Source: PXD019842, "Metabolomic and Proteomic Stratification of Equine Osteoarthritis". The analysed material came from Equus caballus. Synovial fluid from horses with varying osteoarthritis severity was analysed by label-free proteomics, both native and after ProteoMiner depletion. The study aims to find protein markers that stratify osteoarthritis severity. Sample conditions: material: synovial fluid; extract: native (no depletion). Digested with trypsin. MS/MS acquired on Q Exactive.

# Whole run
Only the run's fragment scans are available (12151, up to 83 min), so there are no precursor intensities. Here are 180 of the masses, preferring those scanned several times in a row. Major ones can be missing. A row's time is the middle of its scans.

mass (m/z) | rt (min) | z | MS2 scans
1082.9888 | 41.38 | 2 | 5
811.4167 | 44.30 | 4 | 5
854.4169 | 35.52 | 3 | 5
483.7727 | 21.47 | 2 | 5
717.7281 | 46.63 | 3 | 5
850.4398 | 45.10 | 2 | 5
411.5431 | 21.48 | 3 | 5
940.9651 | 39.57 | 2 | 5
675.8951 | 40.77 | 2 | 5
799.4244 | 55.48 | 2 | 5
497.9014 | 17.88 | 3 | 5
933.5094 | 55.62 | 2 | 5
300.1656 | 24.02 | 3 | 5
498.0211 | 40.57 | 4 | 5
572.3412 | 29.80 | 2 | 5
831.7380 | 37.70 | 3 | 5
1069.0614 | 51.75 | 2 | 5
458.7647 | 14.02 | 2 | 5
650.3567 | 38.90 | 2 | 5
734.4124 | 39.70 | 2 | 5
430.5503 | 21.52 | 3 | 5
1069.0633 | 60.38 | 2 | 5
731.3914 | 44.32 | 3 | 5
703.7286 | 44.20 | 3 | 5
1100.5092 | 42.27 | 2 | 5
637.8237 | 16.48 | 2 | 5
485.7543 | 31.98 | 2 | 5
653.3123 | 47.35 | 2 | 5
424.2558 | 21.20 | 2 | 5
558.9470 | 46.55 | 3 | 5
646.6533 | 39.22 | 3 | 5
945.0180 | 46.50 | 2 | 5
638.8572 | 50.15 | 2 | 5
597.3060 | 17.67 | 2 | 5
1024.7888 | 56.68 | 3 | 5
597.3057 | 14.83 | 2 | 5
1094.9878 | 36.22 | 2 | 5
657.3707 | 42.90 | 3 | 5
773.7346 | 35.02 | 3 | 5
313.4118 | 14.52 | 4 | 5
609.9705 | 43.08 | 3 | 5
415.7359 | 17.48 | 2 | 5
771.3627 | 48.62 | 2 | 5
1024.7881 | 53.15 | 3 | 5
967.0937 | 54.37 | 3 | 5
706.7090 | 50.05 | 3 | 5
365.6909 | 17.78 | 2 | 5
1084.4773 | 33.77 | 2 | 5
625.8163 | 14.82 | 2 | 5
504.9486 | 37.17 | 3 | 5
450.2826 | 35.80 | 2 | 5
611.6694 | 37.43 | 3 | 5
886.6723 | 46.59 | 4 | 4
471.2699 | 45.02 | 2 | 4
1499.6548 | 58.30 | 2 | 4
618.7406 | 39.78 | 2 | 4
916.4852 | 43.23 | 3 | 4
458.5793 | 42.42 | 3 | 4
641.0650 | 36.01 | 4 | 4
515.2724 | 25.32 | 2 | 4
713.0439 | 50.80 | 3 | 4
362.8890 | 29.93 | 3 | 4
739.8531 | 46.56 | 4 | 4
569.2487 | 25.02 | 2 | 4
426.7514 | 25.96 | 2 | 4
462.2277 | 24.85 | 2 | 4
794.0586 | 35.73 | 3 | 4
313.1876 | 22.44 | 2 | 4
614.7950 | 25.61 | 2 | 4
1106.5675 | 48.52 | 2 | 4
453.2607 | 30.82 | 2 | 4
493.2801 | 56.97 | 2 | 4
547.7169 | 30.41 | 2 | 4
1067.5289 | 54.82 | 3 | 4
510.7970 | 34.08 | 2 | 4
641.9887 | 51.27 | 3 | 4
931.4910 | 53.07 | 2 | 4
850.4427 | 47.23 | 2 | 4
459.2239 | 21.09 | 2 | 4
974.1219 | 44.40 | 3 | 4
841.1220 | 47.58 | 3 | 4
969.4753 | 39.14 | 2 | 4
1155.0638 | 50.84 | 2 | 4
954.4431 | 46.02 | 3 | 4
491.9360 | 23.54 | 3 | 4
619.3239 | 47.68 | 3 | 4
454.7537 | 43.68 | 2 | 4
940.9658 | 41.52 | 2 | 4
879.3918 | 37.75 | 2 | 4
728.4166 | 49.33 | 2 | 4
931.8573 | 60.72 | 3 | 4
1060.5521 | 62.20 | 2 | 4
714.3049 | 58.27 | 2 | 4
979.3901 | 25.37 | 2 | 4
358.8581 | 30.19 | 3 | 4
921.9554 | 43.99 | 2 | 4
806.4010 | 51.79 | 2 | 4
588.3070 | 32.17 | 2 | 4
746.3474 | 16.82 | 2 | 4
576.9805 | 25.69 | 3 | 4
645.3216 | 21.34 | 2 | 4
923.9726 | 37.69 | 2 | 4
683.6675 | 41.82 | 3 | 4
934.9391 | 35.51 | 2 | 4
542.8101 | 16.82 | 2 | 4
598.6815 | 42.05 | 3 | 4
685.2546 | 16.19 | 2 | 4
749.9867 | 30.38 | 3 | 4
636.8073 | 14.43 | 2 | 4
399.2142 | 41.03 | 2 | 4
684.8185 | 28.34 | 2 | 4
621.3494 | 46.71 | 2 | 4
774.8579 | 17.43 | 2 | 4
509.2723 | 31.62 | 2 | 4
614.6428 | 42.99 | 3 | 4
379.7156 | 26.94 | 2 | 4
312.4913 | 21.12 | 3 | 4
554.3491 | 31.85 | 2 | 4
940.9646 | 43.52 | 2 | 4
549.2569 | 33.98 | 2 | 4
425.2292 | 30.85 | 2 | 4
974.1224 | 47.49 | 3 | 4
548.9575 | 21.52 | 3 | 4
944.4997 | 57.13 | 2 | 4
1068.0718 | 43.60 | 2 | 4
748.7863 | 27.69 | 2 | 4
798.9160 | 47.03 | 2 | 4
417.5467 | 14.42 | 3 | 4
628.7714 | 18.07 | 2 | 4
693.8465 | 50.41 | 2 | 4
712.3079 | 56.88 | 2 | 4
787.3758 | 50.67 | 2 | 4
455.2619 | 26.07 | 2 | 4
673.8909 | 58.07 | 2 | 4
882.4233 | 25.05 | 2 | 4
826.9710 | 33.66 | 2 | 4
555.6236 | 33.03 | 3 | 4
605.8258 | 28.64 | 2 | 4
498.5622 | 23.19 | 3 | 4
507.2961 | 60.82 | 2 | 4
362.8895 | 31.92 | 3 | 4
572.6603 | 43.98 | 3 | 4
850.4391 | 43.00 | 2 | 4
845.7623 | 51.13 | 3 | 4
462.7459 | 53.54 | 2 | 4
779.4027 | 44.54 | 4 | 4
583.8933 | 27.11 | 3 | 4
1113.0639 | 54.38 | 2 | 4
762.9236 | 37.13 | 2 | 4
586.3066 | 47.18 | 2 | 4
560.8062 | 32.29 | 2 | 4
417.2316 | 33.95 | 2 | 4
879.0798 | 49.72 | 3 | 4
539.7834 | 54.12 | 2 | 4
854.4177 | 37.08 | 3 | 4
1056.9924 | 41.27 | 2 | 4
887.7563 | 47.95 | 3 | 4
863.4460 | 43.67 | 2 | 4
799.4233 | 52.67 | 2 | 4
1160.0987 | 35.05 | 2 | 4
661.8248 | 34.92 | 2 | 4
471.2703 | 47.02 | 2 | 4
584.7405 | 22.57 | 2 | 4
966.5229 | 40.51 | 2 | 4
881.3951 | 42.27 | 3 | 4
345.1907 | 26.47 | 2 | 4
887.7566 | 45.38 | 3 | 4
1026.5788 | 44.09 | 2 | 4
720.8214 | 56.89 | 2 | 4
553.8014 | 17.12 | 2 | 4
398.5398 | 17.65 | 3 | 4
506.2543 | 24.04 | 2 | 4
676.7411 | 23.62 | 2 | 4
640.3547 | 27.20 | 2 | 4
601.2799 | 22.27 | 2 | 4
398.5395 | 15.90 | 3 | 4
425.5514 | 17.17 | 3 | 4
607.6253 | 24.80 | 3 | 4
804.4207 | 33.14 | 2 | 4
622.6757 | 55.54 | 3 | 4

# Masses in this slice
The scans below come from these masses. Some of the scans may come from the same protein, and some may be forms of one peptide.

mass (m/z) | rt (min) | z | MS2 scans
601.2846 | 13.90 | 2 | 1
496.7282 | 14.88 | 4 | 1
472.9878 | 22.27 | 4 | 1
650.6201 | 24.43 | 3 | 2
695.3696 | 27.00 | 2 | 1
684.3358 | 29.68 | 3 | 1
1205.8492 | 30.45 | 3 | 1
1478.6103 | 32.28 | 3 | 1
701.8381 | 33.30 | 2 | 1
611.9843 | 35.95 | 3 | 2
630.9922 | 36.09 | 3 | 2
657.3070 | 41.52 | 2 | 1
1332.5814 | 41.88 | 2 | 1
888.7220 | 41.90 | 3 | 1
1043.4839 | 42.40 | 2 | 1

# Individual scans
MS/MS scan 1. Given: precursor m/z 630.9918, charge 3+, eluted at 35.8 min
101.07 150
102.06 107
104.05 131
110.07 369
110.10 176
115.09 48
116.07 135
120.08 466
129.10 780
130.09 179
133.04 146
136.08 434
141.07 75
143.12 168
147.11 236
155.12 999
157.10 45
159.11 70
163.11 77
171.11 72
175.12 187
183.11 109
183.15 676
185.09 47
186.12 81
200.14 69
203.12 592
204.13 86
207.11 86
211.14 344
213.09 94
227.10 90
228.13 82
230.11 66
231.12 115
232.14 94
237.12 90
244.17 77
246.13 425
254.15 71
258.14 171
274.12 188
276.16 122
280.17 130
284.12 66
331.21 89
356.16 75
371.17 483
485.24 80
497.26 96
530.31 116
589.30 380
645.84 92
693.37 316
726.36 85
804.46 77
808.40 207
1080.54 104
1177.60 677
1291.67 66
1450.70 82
Assignment: VMPIC[Carbamidomethyl]LPSK[Carbamidomethyl]DYAQVGR
Match probability: 0.90
What each peak is: 101.07 (immonium Q) | 104.05 (immonium M) | 133.04 (immonium C(cam)) | 136.08 (immonium Y) | 175.12 (y(1)) | 203.12 (a(2)) | 231.12 (b(2)) | 232.14 (y(2)) | 331.21 (y(3)) | 371.17 (PIC[Carbamidomethyl] internal) | 485.24 (PSK[Carbamidomethyl]D internal) | 497.26 (y(8)++) | 530.31 (y(5)) | 589.30 (y(10)++) | 645.84 (y(11)++) | 693.37 (y(6)) | 808.40 (y(7)) | 1080.54 (y(9)) | 1177.60 (y(10))

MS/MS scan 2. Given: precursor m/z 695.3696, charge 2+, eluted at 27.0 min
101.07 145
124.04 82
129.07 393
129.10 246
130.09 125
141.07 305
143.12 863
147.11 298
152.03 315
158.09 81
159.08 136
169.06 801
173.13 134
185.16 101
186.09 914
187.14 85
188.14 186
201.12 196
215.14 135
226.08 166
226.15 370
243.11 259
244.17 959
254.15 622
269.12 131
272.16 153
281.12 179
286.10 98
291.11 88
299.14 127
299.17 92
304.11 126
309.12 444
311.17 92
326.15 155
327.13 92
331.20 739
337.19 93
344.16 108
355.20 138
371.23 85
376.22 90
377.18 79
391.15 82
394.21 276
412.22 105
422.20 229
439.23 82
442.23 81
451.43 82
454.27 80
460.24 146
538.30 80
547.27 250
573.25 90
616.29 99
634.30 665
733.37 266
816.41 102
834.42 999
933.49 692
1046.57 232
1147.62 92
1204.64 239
Assignment: GQGTLVTVSSESPK
Match probability: 0.90
What each peak is: 101.07 (immonium Q) | 129.10 (y(1)-H2O) | 130.09 (y(1)-NH3) | 141.07 (GT-H2O internal) | 147.11 (y(1)) | 158.09 (a(2)) | 159.08 (GT internal) | 169.06 (b(2)-NH3) | 173.13 (VT-CO internal) | 186.09 (b(2)) | 187.14 (TL-CO internal) | 201.12 (VT internal) | 215.14 (TL internal) | 226.08 (b(3)-NH3) | 226.15 (y(2)-H2O) | 243.11 (b(3)) | 244.17 (y(2)) | 254.15 (GTL-H2O internal) | 272.16 (GTL internal) | 286.10 (SSE-H2O internal) | 304.11 (SSE internal) | 326.15 (b(4)-H2O) | 327.13 (b(4)-NH3) | 331.20 (y(3)) | 344.16 (b(4)) | 371.23 (GTLV internal) | 391.15 (SSES internal) | 439.23 (b(5)-H2O) | 442.23 (y(4)-H2O) | 460.24 (y(4)) | 538.30 (b(6)-H2O) | 547.27 (y(5)) | 616.29 (y(6)-H2O) | 634.30 (y(6)) | 733.37 (y(7)) | 816.41 (y(8)-H2O) | 834.42 (y(8)) | 933.49 (y(9)) | 1046.57 (y(10)) | 1147.62 (y(11)) | 1204.64 (y(12))

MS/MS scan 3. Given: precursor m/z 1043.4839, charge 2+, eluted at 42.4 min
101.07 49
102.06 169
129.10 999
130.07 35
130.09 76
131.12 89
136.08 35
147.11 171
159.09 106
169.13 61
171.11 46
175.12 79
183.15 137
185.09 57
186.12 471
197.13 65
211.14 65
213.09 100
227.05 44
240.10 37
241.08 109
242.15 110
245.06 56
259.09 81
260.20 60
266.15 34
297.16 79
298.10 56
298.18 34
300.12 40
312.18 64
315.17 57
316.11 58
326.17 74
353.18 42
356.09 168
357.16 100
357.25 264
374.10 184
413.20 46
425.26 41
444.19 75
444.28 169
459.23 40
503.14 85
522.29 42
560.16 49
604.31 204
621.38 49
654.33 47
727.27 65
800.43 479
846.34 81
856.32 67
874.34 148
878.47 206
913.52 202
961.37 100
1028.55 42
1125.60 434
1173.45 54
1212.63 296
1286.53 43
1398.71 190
Assignment: C[Pyro-carbamidomethyl]TEEGKWSPDLPVC[Carbamidomethyl]SPIK
Match probability: 0.75
Next best: other (0.25)
What each peak is: 102.06 (immonium E) | 129.10 (y(1)-H2O) | 130.09 (y(1)-NH3) | 147.11 (y(1)) | 159.09 (immonium W) | 169.13 (PV-CO internal) | 183.15 (LP-CO internal) | 185.09 (SP internal) | 186.12 (GK internal) | 197.13 (PV internal) | 211.14 (LP internal) | 213.09 (PD internal) | 227.05 (b(2)-H2O) | 241.08 (EE-H2O internal) | 245.06 (b(2)) | 259.09 (EE internal) | 260.20 (y(2)) | 297.16 (EGK-H2O internal) | 298.10 (EEG-H2O internal) | 298.18 (SPI internal) | 300.12 (SPD internal) | 315.17 (EGK internal) | 316.11 (EEG internal) | 326.17 (PDL internal) | 356.09 (b(3)-H2O) | 357.16 (PVC[Carbamidomethyl] internal) | 357.25 (y(3)) | 374.10 (b(3)) | 413.20 (SPDL internal) | 444.19 (PVC[Carbamidomethyl]S internal) | 444.28 (y(4)) | 459.23 (GKWS internal) | 503.14 (b(4)) | 522.29 (PDLPV internal) | 560.16 (b(5)) | 604.31 (y(5)) | 654.33 (PVC[Carbamidomethyl]SPI internal) | 800.43 (y(7)) | 846.34 (a(7)) | 856.32 (b(7)-H2O) | 874.34 (b(7)) | 913.52 (y(8)) | 961.37 (b(8)) | 1028.55 (y(9)) | 1125.60 (y(10)) | 1173.45 (b(10)) | 1212.63 (y(11)) | 1286.53 (b(11)) | 1398.71 (y(12))

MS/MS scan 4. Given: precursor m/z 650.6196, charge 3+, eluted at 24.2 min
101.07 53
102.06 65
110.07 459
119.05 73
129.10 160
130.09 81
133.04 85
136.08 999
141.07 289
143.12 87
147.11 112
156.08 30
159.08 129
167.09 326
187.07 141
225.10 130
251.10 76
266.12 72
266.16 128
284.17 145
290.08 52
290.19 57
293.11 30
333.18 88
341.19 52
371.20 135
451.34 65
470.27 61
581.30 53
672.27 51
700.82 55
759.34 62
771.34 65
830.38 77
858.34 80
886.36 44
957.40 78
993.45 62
Assignment: ADYEAH[Carbamidomethyl]NVYAC[Carbamidomethyl]EVSHK
Match probability: 0.70
Next best: other (0.30)
What each peak is: 102.06 (immonium E) | 110.07 (immonium H) | 129.10 (y(1)-H2O) | 130.09 (y(1)-NH3) | 133.04 (immonium C(cam)) | 136.08 (immonium Y) | 147.11 (y(1)) | 159.08 (a(2)) | 187.07 (b(2)) | 225.10 (SH internal) | 266.12 (AH[Carbamidomethyl] internal) | 266.16 (y(2)-H2O) | 284.17 (y(2)) | 290.08 (C[Carbamidomethyl]E internal) | 293.11 (YE internal) | 371.20 (y(3)) | 470.27 (y(4)) | 581.30 (y(5)-H2O) | 700.82 (y(11)++) | 759.34 (y(6)) | 830.38 (y(7)) | 858.34 (b(7)) | 957.40 (b(8)) | 993.45 (y(8))

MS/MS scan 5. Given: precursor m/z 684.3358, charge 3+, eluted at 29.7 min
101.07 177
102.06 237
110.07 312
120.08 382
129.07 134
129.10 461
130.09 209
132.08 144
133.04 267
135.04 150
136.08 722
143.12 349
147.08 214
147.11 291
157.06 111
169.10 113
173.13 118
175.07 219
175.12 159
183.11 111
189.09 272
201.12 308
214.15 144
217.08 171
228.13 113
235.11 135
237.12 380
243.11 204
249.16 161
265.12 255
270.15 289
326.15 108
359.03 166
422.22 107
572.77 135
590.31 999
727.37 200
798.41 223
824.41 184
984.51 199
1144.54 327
Assignment: SSLNQTYIC[Carbamidomethyl]SVAHPASSTK
Match probability: 0.90
What each peak is: 101.07 (immonium Q) | 110.07 (immonium H) | 129.10 (y(1)-H2O) | 130.09 (y(1)-NH3) | 133.04 (immonium C(cam)) | 136.08 (immonium Y) | 147.08 (a(2)) | 147.11 (y(1)) | 157.06 (b(2)-H2O) | 169.10 (PA internal) | 173.13 (SL-CO internal) | 175.07 (b(2)) | 183.11 (SL-H2O internal) | 189.09 (ST internal) | 201.12 (SL internal) | 228.13 (LN internal) | 237.12 (TY-CO internal) | 243.11 (NQ internal) | 265.12 (TY internal) | 270.15 (b(3)-H2O) | 422.22 (y(4)) | 572.77 (y(11)++) | 590.31 (y(6)) | 727.37 (y(7)) | 798.41 (y(8)) | 984.51 (y(10)) | 1144.54 (y(11))

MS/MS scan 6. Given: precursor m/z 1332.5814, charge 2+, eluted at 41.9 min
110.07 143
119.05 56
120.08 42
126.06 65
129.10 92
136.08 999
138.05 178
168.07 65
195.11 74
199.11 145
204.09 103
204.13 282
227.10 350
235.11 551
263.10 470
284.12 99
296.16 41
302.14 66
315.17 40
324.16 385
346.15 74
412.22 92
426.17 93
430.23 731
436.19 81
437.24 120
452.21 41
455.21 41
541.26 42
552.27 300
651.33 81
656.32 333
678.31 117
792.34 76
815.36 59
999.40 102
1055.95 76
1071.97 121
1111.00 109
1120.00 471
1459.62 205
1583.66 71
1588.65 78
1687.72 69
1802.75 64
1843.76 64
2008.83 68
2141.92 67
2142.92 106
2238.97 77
Assignment: DFYPPEIDVEWQSNEHPEPEGK plus a sodium ion in place of a proton (+21.982 Da), site not determined
Match probability: 0.90
What each peak is: 110.07 (immonium H) | 120.08 (immonium F) | 129.10 (y(1)-H2O) | 136.08 (immonium Y) | 195.11 (PP internal) | 199.11 (PE-CO internal) | 204.13 (y(2)) | 227.10 (PE internal) | 235.11 (a(2)) | 263.10 (b(2)) | 284.12 (PEG internal) | 315.17 (y(3)-H2O) | 324.16 (PPE internal) | 412.22 (y(4)-H2O) | 426.17 (b(3)) | 430.23 (y(4)) | 437.24 (PPEI internal) | 455.21 (PEID internal) | 552.27 (PPEID internal) | 651.33 (PPEIDV internal) | 678.31 (y(6)) | 815.36 (y(7)) | 1111.00 (y(19)-H2O++) | 1120.00 (y(19)++) | 1459.62 (y(12)) | 1588.65 (y(13)) | 1687.72 (y(14)) | 1802.75 (y(15)) | 2141.92 (y(18)) | 2142.92 (y(18) 13C) | 2238.97 (y(19))

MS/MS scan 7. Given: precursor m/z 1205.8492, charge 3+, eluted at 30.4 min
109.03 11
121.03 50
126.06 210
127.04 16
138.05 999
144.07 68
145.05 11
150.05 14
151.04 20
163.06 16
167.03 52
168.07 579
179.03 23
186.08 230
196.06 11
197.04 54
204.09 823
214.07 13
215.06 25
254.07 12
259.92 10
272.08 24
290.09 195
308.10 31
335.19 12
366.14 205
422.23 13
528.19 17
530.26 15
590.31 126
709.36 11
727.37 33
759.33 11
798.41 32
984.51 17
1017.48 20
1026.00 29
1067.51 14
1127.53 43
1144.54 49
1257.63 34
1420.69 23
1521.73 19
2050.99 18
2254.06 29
Assignment: SSLN[Glycan:HexNAc3Hex4NeuGc1]QTYIC[Carbamidomethyl]SVAHPASSTK
Match probability: 0.90
What each peak is: 138.05 (oxonium HexNAc fragment) | 144.07 (oxonium HexNAc fragment) | 168.07 (oxonium HexNAc-2H2O) | 186.08 (oxonium HexNAc-H2O) | 204.09 (oxonium HexNAc) | 290.09 (oxonium NeuGc-H2O) | 308.10 (oxonium NeuGc) | 335.19 (y(3)) | 366.14 (oxonium HexHexNAc) | 422.23 (y(4)) | 528.19 (oxonium Hex2HexNAc) | 530.26 (b(5)) | 590.31 (y(6)) | 709.36 (y(7)-H2O) | 727.37 (y(7)) | 798.41 (y(8)) | 984.51 (y(10)) | 1026.00 (Y0++) | 1144.54 (y(11)) | 1257.63 (y(12)) | 1420.69 (y(13)) | 1521.73 (y(14)) | 2050.99 (Y0) | 2254.06 (Y1)

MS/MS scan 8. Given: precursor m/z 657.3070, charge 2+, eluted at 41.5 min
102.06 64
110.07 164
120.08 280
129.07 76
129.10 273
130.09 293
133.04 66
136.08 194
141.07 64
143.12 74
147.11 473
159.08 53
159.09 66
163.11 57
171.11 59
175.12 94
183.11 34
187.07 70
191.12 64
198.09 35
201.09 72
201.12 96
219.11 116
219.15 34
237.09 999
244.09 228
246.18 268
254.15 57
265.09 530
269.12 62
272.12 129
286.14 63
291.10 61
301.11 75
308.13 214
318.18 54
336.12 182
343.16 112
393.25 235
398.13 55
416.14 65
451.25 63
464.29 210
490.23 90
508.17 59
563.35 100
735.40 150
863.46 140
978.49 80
Assignment: C[Trioxidation]LADGAGDVAFVK
Match probability: 0.85
Next best: other (0.15)
What each peak is: 120.08 (immonium F) | 129.07 (GA internal) | 129.10 (y(1)-H2O) | 130.09 (y(1)-NH3) | 143.12 (VA-CO internal) | 147.11 (y(1)) | 159.08 (AD-CO internal) | 171.11 (VA internal) | 187.07 (AD internal) | 191.12 (AF-CO internal) | 219.11 (AF internal) | 237.09 (a(2)) | 244.09 (ADG internal) | 246.18 (y(2)) | 265.09 (b(2)) | 272.12 (GDV internal) | 286.14 (DVA internal) | 301.11 (DGAG internal) | 308.13 (a(3)) | 318.18 (VAF internal) | 336.12 (b(3)) | 343.16 (AGDV internal) | 393.25 (y(3)) | 464.29 (y(4)) | 508.17 (b(5)) | 563.35 (y(5)) | 735.40 (y(7)) | 863.46 (y(9)) | 978.49 (y(10))

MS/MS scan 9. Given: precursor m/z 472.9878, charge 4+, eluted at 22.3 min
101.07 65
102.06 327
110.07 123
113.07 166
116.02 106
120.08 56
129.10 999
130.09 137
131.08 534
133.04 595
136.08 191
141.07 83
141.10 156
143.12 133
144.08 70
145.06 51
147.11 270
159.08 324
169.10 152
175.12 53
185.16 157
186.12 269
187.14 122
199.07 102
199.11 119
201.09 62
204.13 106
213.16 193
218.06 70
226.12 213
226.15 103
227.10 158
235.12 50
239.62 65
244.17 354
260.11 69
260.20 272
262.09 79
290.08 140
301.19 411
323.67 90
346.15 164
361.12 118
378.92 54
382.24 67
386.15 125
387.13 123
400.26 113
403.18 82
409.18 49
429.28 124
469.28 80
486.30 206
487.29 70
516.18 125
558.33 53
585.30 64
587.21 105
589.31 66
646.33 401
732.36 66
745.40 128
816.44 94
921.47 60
Assignment: ASGTKLPEC[Carbamidomethyl]EAVC[Carbamidomethyl]GK[Carbamidomethyl]PK
Match probability: 0.75
Next best: other (0.25)
What each peak is: 102.06 (immonium E) | 129.10 (y(1)-H2O) | 130.09 (y(1)-NH3) | 131.08 (a(2)) | 133.04 (immonium C(cam)) | 141.07 (b(2)-H2O) | 147.11 (y(1)) | 159.08 (b(2)) | 226.15 (y(2)-H2O) | 244.17 (y(2)) | 323.67 (y(5)++) | 361.12 (C[Carbamidomethyl]EA internal) | 387.13 (PEC[Carbamidomethyl] internal) | 400.26 (GTKL internal) | 403.18 (C[Carbamidomethyl]GK[Carbamidomethyl] internal) | 429.28 (y(3)) | 469.28 (y(4)-NH3) | 486.30 (y(4)) | 516.18 (PEC[Carbamidomethyl]E internal) | 558.33 (b(6)) | 587.21 (PEC[Carbamidomethyl]EA internal) | 646.33 (y(5)) | 745.40 (y(6)) | 816.44 (y(7))

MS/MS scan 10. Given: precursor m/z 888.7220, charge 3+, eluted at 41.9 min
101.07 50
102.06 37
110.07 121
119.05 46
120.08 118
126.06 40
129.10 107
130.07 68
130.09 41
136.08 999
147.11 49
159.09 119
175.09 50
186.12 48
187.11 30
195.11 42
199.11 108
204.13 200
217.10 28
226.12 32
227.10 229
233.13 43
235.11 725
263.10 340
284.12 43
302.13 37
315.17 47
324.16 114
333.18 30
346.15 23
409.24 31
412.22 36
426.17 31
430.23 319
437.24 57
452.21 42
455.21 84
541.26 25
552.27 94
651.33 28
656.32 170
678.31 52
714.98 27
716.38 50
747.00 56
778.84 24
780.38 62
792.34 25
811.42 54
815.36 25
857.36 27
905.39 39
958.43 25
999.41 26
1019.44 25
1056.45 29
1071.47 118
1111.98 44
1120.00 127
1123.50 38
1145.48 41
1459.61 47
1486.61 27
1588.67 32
The same neutral mass as scan 6, in a different charge state and at about the same time. A modification may sit on another residue here, which would move the fragments between the two sites. Shared peaks include scan 6's b(2), b(3), y(2), y(4), y(12), y(13) and y(19)++.
Assignment: DFYPPEIDVEWQSNEHPEPEGK + a sodium ion in place of a proton (+21.982 Da) (site open)
Match probability: 0.90
What each peak is: 101.07 (immonium Q) | 102.06 (immonium E) | 110.07 (immonium H) | 120.08 (immonium F) | 129.10 (y(1)-H2O) | 130.09 (y(1)-NH3) | 136.08 (immonium Y) | 147.11 (y(1)) | 159.09 (immonium W) | 186.12 (y(2)-H2O) | 187.11 (y(2)-NH3) | 195.11 (PP internal) | 199.11 (PE-CO internal) | 204.13 (y(2)) | 227.10 (PE internal) | 235.11 (a(2)) | 263.10 (b(2)) | 284.12 (PEG internal) | 315.17 (y(3)-H2O) | 324.16 (PPE internal) | 333.18 (y(3)) | 412.22 (y(4)-H2O) | 426.17 (b(3)) | 430.23 (y(4)) | 437.24 (PPEI internal) | 455.21 (PEID internal) | 541.26 (y(5)-H2O) | 552.27 (PPEID internal) | 651.33 (PPEIDV internal) | 656.32 (y(6)) | 747.00 (y(19)+++) | 958.43 (y(16)++) | 1071.47 (y(18)++) | 1120.00 (y(19)++) | 1145.48 (y(10)) | 1459.61 (y(12)) | 1588.67 (y(13))

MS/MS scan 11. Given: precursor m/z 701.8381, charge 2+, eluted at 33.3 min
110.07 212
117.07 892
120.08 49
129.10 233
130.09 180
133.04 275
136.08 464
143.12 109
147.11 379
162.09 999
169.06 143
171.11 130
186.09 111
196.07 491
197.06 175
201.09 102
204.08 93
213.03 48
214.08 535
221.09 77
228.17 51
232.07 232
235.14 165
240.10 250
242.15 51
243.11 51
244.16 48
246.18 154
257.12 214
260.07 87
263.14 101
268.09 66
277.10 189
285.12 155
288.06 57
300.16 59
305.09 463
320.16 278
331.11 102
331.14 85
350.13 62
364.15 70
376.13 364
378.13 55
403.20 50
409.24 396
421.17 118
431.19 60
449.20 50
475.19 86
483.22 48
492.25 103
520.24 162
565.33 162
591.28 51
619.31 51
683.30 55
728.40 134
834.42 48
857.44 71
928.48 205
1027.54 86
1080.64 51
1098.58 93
Assignment: [Carbamidomethyl]-SC[Carbamidomethyl]AVAEYGVYVK
Match probability: 0.85
Next best: other (0.15)
What each peak is: 117.07 (a(1)) | 129.10 (y(1)-H2O) | 130.09 (y(1)-NH3) | 133.04 (immonium C(cam)) | 136.08 (immonium Y) | 147.11 (y(1)) | 228.17 (y(2)-H2O) | 242.15 (AVA internal) | 246.18 (y(2)) | 277.10 (a(2)) | 300.16 (VAE internal) | 305.09 (b(2)) | 320.16 (YGV internal) | 331.14 (C[Carbamidomethyl]AV internal) | 350.13 (EYG internal) | 364.15 (AEY internal) | 376.13 (b(3)) | 409.24 (y(3)) | 421.17 (AEYG internal) | 449.20 (EYGV internal) | 475.19 (b(4)) | 483.22 (YGVY internal) | 565.33 (y(5)) | 728.40 (y(6)) | 857.44 (y(7)) | 928.48 (y(8)) | 1027.54 (y(9)) | 1098.58 (y(10))

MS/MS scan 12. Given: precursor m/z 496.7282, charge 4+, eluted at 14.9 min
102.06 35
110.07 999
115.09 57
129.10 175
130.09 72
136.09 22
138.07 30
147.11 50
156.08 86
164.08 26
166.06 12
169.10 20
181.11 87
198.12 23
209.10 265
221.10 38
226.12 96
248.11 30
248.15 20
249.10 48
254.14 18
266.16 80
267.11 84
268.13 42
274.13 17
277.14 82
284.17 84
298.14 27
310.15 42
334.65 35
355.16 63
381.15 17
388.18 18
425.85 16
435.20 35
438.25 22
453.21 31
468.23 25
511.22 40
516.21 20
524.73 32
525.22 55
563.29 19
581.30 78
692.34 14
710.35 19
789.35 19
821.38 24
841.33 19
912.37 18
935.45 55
Assignment: HATKDDN[Deamidated]EHPQEPAEHK
Match probability: 0.75
Next best: HATKDDNEHPQEPAEHK picked at isotope +1 (0.20)
The extra dalton could be deamidation or an isotope peak.
What each peak is for the leading candidate: 102.06 (immonium E) | 110.07 (immonium H) | 129.10 (y(1)-H2O) | 130.09 (y(1)-NH3) | 147.11 (y(1)) | 169.10 (PA internal) | 181.11 (a(2)) | 198.12 (PQ-CO internal) | 209.10 (b(2)) | 226.12 (PQ internal) | 249.10 (EH-H2O internal) | 266.16 (y(2)-H2O) | 267.11 (EH internal) | 268.13 (b(5)-H2O++) | 277.14 (b(5)++) | 284.17 (y(2)) | 298.14 (EPA internal) | 310.15 (b(3)) | 334.65 (b(6)++) | 355.16 (PQE internal) | 435.20 (PAEH internal) | 438.25 (b(4)) | 468.23 (y(8)++) | 525.22 (b(9)++) | 563.29 (y(5)-H2O) | 581.30 (y(5)) | 692.34 (y(6)-H2O) | 710.35 (y(6)) | 821.38 (y(7)-NH3) | 912.37 (b(8)) | 935.45 (y(8))

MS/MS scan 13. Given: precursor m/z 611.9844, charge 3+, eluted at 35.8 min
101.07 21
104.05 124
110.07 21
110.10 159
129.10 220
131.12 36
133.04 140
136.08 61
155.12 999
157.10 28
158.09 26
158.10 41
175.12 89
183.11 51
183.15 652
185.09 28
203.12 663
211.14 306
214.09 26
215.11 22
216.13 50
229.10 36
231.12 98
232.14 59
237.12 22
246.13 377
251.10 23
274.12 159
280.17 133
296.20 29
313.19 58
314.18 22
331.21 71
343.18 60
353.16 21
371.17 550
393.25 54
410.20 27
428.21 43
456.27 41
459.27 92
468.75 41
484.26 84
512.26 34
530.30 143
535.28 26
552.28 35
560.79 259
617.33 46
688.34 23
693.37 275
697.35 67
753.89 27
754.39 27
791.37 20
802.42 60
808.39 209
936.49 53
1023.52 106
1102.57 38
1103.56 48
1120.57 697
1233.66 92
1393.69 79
Relative to scan 1, the neutral mass is about 57.02 Da lighter. The peaks in common include that scan's b(2), y(1), y(2), y(3), y(5), y(6) and y(7). Shifted by that mass, divided by the ion's charge: that scan's y(8)++ to 468.75, y(9) to 1023.52, y(10) to 1120.57, y(10)++ to 560.79, y(11)++ to 617.33.
Assignment: VMPIC[Carbamidomethyl]LPSKDYAQVGR
Match probability: 0.99
What each peak is: 101.07 (immonium Q) | 104.05 (immonium M) | 129.10 (VG-CO internal) | 133.04 (immonium C(cam)) | 136.08 (immonium Y) | 157.10 (VG internal) | 158.09 (y(1)-NH3) | 175.12 (y(1)) | 183.15 (PI-CO internal) | 185.09 (PS internal) | 203.12 (a(2)) | 211.14 (PI internal) | 215.11 (y(2)-NH3) | 216.13 (SK internal) | 229.10 (MP internal) | 231.12 (b(2)) | 232.14 (y(2)) | 246.13 (IC[Carbamidomethyl]-CO internal) | 274.12 (IC[Carbamidomethyl] internal) | 313.19 (PSK internal) | 314.18 (y(3)-NH3) | 331.21 (y(3)) | 371.17 (PIC[Carbamidomethyl] internal) | 428.21 (PSKD internal) | 459.27 (y(4)) | 468.75 (y(8)++) | 484.26 (PIC[Carbamidomethyl]L internal) | 512.26 (y(9)++) | 530.30 (y(5)) | 535.28 (y(14)+++) | 560.79 (y(10)++) | 617.33 (y(11)++) | 688.34 (b(12)++) | 693.37 (y(6)) | 697.35 (y(12)++) | 753.89 (y(13)++) | 754.39 (y(13)++ 13C) | 791.37 (y(7)-NH3) | 802.42 (y(14)++) | 808.39 (y(7)) | 936.49 (y(8)) | 1023.52 (y(9)) | 1102.57 (y(10)-H2O) | 1103.56 (y(10)-NH3) | 1120.57 (y(10)) | 1233.66 (y(11)) | 1393.69 (y(12))

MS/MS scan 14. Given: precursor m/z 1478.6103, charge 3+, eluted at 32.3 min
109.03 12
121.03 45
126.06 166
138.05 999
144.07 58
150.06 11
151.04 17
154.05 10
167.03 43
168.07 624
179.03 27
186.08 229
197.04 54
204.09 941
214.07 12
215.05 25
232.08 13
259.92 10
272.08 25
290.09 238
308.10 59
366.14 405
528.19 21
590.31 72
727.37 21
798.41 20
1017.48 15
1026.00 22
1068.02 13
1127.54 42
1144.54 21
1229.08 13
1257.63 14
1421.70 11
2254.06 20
Assignment: SSLNQTYIC[Carbamidomethyl]SVAHPASSTK, glycosylated (about 2383 Da of glycan, composition uncertain)
Match probability: 0.90
What each peak is: 138.05 (oxonium HexNAc fragment) | 144.07 (oxonium HexNAc fragment) | 168.07 (oxonium HexNAc-2H2O) | 186.08 (oxonium HexNAc-H2O) | 204.09 (oxonium HexNAc) | 290.09 (oxonium NeuGc-H2O) | 308.10 (oxonium NeuGc) | 366.14 (oxonium HexHexNAc) | 528.19 (oxonium Hex2HexNAc) | 590.31 (y(6)) | 727.37 (y(7)) | 798.41 (y(8)) | 1026.00 (Y0++) | 1144.54 (y(11)) | 1229.08 (Y2++) | 1257.63 (y(12)) | 2254.06 (Y1)

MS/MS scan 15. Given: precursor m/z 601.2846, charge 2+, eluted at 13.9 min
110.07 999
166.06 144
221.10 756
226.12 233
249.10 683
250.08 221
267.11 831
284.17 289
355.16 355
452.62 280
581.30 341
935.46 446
Assignment: EHPQEPAEHK
Match probability: 0.90
What each peak is: 110.07 (immonium H) | 226.12 (PQ internal) | 249.10 (b(2)-H2O) | 267.11 (b(2)) | 284.17 (y(2)) | 355.16 (PQE internal) | 581.30 (y(5)) | 935.46 (y(8))

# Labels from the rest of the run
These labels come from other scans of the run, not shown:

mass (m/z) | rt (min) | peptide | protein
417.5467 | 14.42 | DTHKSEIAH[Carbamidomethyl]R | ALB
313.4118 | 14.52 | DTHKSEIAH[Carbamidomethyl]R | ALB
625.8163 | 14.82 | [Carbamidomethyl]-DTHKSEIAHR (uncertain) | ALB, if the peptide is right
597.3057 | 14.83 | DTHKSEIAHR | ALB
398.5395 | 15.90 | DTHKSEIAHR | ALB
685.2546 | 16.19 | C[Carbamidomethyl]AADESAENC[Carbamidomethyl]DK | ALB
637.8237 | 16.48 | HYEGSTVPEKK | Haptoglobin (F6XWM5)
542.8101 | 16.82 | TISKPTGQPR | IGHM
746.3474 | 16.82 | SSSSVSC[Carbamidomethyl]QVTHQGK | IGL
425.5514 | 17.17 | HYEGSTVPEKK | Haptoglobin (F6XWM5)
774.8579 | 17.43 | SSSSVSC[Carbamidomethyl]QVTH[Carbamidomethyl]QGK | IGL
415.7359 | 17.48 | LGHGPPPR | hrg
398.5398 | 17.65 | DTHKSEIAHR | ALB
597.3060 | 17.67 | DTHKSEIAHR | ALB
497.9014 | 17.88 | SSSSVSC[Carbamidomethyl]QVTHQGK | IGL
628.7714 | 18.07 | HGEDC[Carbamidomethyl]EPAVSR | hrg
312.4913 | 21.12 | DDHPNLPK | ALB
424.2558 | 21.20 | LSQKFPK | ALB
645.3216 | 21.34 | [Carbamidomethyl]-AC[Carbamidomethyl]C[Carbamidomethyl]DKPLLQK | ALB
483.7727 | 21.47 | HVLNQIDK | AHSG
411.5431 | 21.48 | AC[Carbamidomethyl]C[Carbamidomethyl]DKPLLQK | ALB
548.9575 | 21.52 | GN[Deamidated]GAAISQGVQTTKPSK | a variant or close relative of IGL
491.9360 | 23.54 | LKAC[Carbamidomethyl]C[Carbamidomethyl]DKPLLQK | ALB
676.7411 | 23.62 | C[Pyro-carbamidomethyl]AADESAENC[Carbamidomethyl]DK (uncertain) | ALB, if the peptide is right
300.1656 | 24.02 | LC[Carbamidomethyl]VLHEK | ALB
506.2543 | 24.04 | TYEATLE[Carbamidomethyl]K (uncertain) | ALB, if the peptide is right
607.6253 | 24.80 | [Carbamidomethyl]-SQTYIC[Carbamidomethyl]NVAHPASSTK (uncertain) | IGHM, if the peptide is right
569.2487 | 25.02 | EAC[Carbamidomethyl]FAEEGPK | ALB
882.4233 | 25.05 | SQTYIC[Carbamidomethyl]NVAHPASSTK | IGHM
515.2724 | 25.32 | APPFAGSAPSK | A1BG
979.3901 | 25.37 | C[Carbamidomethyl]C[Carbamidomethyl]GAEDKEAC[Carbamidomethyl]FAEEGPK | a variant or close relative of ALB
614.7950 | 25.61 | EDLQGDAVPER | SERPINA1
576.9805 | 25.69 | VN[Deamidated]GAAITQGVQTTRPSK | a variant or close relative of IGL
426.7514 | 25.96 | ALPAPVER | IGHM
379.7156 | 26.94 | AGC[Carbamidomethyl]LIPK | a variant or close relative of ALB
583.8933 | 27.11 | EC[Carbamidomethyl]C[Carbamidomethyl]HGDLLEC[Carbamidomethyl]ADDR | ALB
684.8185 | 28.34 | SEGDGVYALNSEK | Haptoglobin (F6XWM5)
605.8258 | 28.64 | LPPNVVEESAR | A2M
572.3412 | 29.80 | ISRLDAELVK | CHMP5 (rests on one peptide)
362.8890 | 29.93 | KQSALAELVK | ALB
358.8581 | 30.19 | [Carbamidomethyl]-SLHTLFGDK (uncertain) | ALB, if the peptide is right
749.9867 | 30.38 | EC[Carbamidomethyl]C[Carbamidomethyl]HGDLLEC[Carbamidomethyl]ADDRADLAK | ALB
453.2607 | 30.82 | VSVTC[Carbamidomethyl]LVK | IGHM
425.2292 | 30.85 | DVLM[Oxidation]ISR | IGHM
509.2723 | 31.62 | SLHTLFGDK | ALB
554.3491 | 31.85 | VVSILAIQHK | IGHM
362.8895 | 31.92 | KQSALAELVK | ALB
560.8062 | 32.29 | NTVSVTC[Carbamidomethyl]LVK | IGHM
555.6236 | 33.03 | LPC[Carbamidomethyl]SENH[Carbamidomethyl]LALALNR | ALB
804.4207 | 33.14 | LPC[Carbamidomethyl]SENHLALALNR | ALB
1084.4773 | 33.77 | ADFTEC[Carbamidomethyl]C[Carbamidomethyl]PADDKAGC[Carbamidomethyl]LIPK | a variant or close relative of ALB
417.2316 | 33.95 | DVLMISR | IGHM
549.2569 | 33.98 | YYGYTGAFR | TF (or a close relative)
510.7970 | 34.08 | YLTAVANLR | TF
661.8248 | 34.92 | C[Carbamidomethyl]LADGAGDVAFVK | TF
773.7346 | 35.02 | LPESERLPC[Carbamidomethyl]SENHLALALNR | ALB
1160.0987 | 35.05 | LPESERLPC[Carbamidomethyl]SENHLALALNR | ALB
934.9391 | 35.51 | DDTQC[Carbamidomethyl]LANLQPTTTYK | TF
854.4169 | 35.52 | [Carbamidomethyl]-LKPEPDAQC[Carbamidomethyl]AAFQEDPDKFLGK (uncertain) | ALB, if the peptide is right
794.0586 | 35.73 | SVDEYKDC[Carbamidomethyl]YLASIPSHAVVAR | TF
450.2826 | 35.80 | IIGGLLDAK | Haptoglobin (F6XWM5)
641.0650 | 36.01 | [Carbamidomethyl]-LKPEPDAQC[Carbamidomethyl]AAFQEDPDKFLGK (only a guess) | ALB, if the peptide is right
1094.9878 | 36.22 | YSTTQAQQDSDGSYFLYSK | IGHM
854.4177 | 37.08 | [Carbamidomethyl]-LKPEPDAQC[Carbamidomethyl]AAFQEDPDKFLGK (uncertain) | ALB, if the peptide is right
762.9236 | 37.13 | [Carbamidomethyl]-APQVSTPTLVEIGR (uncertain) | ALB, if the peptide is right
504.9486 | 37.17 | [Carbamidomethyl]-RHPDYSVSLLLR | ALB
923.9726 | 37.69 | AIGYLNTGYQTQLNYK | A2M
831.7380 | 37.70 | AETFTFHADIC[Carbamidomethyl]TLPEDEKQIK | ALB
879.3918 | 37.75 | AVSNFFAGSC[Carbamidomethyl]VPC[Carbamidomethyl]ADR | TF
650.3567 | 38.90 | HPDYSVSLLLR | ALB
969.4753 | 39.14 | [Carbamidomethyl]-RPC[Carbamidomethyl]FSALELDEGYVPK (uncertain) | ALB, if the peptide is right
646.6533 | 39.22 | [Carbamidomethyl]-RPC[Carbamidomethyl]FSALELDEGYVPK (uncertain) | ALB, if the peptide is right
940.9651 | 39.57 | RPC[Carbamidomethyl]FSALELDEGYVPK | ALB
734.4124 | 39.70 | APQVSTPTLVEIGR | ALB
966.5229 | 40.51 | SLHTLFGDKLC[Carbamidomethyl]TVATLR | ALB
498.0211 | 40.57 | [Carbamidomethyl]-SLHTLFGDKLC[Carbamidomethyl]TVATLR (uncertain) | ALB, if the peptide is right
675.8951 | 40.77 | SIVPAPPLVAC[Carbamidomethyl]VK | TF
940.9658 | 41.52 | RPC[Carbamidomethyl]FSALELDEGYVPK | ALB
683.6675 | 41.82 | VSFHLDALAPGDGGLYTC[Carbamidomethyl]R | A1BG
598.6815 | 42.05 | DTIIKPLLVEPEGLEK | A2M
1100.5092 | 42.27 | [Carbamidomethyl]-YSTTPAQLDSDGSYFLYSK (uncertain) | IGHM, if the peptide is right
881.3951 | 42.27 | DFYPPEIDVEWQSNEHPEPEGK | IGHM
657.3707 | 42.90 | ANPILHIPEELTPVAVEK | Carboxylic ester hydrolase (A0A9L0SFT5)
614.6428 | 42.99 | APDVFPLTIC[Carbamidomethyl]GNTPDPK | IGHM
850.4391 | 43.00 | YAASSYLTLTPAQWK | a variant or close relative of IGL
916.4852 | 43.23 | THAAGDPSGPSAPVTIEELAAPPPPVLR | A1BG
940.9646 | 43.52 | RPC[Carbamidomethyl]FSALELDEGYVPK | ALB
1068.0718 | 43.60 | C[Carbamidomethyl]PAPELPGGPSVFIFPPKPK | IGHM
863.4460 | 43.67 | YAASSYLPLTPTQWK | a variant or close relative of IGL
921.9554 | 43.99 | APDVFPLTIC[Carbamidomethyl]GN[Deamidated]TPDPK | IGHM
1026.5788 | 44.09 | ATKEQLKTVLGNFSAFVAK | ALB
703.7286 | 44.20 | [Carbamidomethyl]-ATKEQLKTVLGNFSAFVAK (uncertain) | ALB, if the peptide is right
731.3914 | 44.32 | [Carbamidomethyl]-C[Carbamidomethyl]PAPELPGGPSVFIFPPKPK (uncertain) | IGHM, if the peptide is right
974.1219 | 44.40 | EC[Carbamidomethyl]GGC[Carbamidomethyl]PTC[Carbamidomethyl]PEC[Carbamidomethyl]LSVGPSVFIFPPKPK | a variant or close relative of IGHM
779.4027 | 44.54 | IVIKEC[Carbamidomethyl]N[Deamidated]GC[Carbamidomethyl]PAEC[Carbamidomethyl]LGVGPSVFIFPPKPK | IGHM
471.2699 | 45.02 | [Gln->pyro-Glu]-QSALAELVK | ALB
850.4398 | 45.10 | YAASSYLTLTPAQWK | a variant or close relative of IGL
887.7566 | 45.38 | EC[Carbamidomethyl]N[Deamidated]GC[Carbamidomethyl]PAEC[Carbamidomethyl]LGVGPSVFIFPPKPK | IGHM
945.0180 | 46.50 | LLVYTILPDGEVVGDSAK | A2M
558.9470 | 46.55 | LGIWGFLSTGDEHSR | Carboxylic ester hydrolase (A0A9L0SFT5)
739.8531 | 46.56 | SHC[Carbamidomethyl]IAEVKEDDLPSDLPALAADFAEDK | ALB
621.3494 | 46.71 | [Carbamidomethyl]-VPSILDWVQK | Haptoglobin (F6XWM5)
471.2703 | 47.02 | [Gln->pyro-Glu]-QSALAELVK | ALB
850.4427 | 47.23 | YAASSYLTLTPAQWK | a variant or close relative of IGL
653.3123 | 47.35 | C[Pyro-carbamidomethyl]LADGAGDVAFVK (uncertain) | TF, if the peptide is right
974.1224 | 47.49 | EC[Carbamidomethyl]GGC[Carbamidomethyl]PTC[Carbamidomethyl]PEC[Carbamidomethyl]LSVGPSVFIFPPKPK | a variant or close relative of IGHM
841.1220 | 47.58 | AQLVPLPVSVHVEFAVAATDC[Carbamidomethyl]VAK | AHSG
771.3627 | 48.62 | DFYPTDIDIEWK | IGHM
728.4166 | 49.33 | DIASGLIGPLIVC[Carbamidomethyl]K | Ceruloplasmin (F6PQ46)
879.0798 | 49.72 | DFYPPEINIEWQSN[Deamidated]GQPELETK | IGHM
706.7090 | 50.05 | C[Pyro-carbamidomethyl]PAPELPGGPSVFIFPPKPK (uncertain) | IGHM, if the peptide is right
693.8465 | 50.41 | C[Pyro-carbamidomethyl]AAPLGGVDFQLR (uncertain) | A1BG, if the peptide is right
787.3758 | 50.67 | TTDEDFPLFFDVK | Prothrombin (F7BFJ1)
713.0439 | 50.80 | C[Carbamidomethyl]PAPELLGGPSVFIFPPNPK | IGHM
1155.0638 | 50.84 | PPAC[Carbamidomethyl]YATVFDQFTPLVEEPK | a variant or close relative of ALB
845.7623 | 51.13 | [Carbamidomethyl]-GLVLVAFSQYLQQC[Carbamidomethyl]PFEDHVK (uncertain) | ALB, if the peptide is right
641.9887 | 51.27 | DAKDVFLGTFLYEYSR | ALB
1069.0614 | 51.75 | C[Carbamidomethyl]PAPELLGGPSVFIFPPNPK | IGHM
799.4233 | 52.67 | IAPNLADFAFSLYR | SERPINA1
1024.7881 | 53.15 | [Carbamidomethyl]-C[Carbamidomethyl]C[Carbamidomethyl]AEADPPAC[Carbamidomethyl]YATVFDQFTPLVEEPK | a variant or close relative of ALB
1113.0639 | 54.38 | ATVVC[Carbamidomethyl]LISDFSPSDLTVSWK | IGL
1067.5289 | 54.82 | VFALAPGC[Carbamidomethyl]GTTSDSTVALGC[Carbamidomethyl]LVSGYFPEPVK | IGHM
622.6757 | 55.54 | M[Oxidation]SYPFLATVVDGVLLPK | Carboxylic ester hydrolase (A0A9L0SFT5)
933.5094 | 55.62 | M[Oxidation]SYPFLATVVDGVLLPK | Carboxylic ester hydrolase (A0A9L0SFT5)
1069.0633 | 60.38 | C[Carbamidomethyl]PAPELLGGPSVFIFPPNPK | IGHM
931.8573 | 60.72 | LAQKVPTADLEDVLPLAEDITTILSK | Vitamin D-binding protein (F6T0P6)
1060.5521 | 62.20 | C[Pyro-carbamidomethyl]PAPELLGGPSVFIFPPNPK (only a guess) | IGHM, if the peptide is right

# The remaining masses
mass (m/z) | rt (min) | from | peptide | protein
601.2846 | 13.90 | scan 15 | EHPQEPAEHK | SERPINA1
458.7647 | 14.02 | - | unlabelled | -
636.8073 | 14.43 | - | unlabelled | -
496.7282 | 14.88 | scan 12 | HATKDDN[Deamidated]EHPQEPAEHK (uncertain) | SERPINA1
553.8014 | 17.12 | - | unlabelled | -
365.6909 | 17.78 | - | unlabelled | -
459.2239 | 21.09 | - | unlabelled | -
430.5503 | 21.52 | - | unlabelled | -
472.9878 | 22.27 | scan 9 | ASGTKLPEC[Carbamidomethyl]EAVC[Carbamidomethyl]GK[Carbamidomethyl]PK (uncertain) | Haptoglobin (F6XWM5), if the peptide is right
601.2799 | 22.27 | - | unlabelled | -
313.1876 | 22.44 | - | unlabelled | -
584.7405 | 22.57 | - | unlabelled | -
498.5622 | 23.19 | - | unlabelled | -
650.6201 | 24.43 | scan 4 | ADYEAH[Carbamidomethyl]NVYAC[Carbamidomethyl]EVSHK (uncertain) | Ig-like domain-containing protein (A0A3Q2LJM7), if the peptide is right
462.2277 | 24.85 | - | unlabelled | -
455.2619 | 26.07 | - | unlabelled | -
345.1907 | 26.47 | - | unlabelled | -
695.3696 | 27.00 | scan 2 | GQGTLVTVSSESPK | IGHM
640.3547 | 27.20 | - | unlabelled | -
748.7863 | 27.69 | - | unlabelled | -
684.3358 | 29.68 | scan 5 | SSLNQTYIC[Carbamidomethyl]SVAHPASSTK | IGHM
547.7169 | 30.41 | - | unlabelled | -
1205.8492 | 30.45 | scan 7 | SSLN[Glycan:HexNAc3Hex4NeuGc1]QTYIC[Carbamidomethyl]SVAHPASSTK | IGHM
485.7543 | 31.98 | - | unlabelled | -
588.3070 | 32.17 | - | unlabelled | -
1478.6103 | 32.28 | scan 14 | SSLNQTYIC[Carbamidomethyl]SVAHPASSTK carrying about 2383 Da of N-glycan of unsettled composition | IGHM
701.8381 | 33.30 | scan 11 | [Carbamidomethyl]-SC[Carbamidomethyl]AVAEYGVYVK | Haptoglobin (F6XWM5)
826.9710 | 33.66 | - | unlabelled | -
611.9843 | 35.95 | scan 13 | VMPIC[Carbamidomethyl]LPSKDYAQVGR | Haptoglobin (F6XWM5)
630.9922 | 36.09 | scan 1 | VMPIC[Carbamidomethyl]LPSK[Carbamidomethyl]DYAQVGR | Haptoglobin (F6XWM5)
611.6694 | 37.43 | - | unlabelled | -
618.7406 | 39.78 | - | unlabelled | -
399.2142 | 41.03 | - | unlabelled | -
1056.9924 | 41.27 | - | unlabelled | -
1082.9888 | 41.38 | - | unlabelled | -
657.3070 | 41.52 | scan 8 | C[Trioxidation]LADGAGDVAFVK | TF
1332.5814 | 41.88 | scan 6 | DFYPPEIDVEWQSNEHPEPEGK plus a sodium ion in place of a proton (+21.982 Da), site not determined | IGHM
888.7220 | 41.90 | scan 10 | DFYPPEIDVEWQSNEHPEPEGK with a sodium ion in place of a proton (+21.982 Da); the site is not settled | IGHM
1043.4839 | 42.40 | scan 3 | C[Pyro-carbamidomethyl]TEEGKWSPDLPVC[Carbamidomethyl]SPIK (uncertain) | APOH, if the peptide is right
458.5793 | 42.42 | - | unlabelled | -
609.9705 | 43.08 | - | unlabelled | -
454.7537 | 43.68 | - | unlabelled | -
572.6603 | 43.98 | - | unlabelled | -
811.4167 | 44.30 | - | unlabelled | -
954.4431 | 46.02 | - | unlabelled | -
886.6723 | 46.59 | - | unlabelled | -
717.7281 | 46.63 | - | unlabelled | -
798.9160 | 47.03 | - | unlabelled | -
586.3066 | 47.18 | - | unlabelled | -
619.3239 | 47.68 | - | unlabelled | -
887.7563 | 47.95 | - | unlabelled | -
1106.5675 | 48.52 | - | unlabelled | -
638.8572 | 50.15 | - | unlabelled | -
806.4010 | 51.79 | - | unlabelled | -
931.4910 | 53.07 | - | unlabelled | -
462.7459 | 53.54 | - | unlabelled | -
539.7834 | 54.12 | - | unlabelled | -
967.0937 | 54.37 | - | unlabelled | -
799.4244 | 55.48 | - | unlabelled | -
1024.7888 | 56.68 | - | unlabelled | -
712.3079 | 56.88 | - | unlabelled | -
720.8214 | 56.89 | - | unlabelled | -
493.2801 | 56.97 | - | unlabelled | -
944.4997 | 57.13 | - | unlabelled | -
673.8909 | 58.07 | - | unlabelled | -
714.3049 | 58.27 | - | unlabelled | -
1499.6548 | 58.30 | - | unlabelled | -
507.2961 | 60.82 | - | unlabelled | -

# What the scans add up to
- Scans 1, 11 and 13: 2 peptides of Haptoglobin (LOC100067869, F6XWM5). These scans cover residues 222-237 and 340-351 of its 366 residues. Scan 9 may belong here too.
- Scans 2, 5, 6, 7, 10 and 14: 3 peptides of Immunoglobulin heavy constant mu (IGHM, H9GZQ9). These scans cover residues 121-134, 203-221 and 378-399 of its 525 residues.
- Scans 12 and 15: 2 peptides of Serpin family A member 1 (SERPINA1, F7CYP1). These scans cover residues 36-52 of its 421 residues.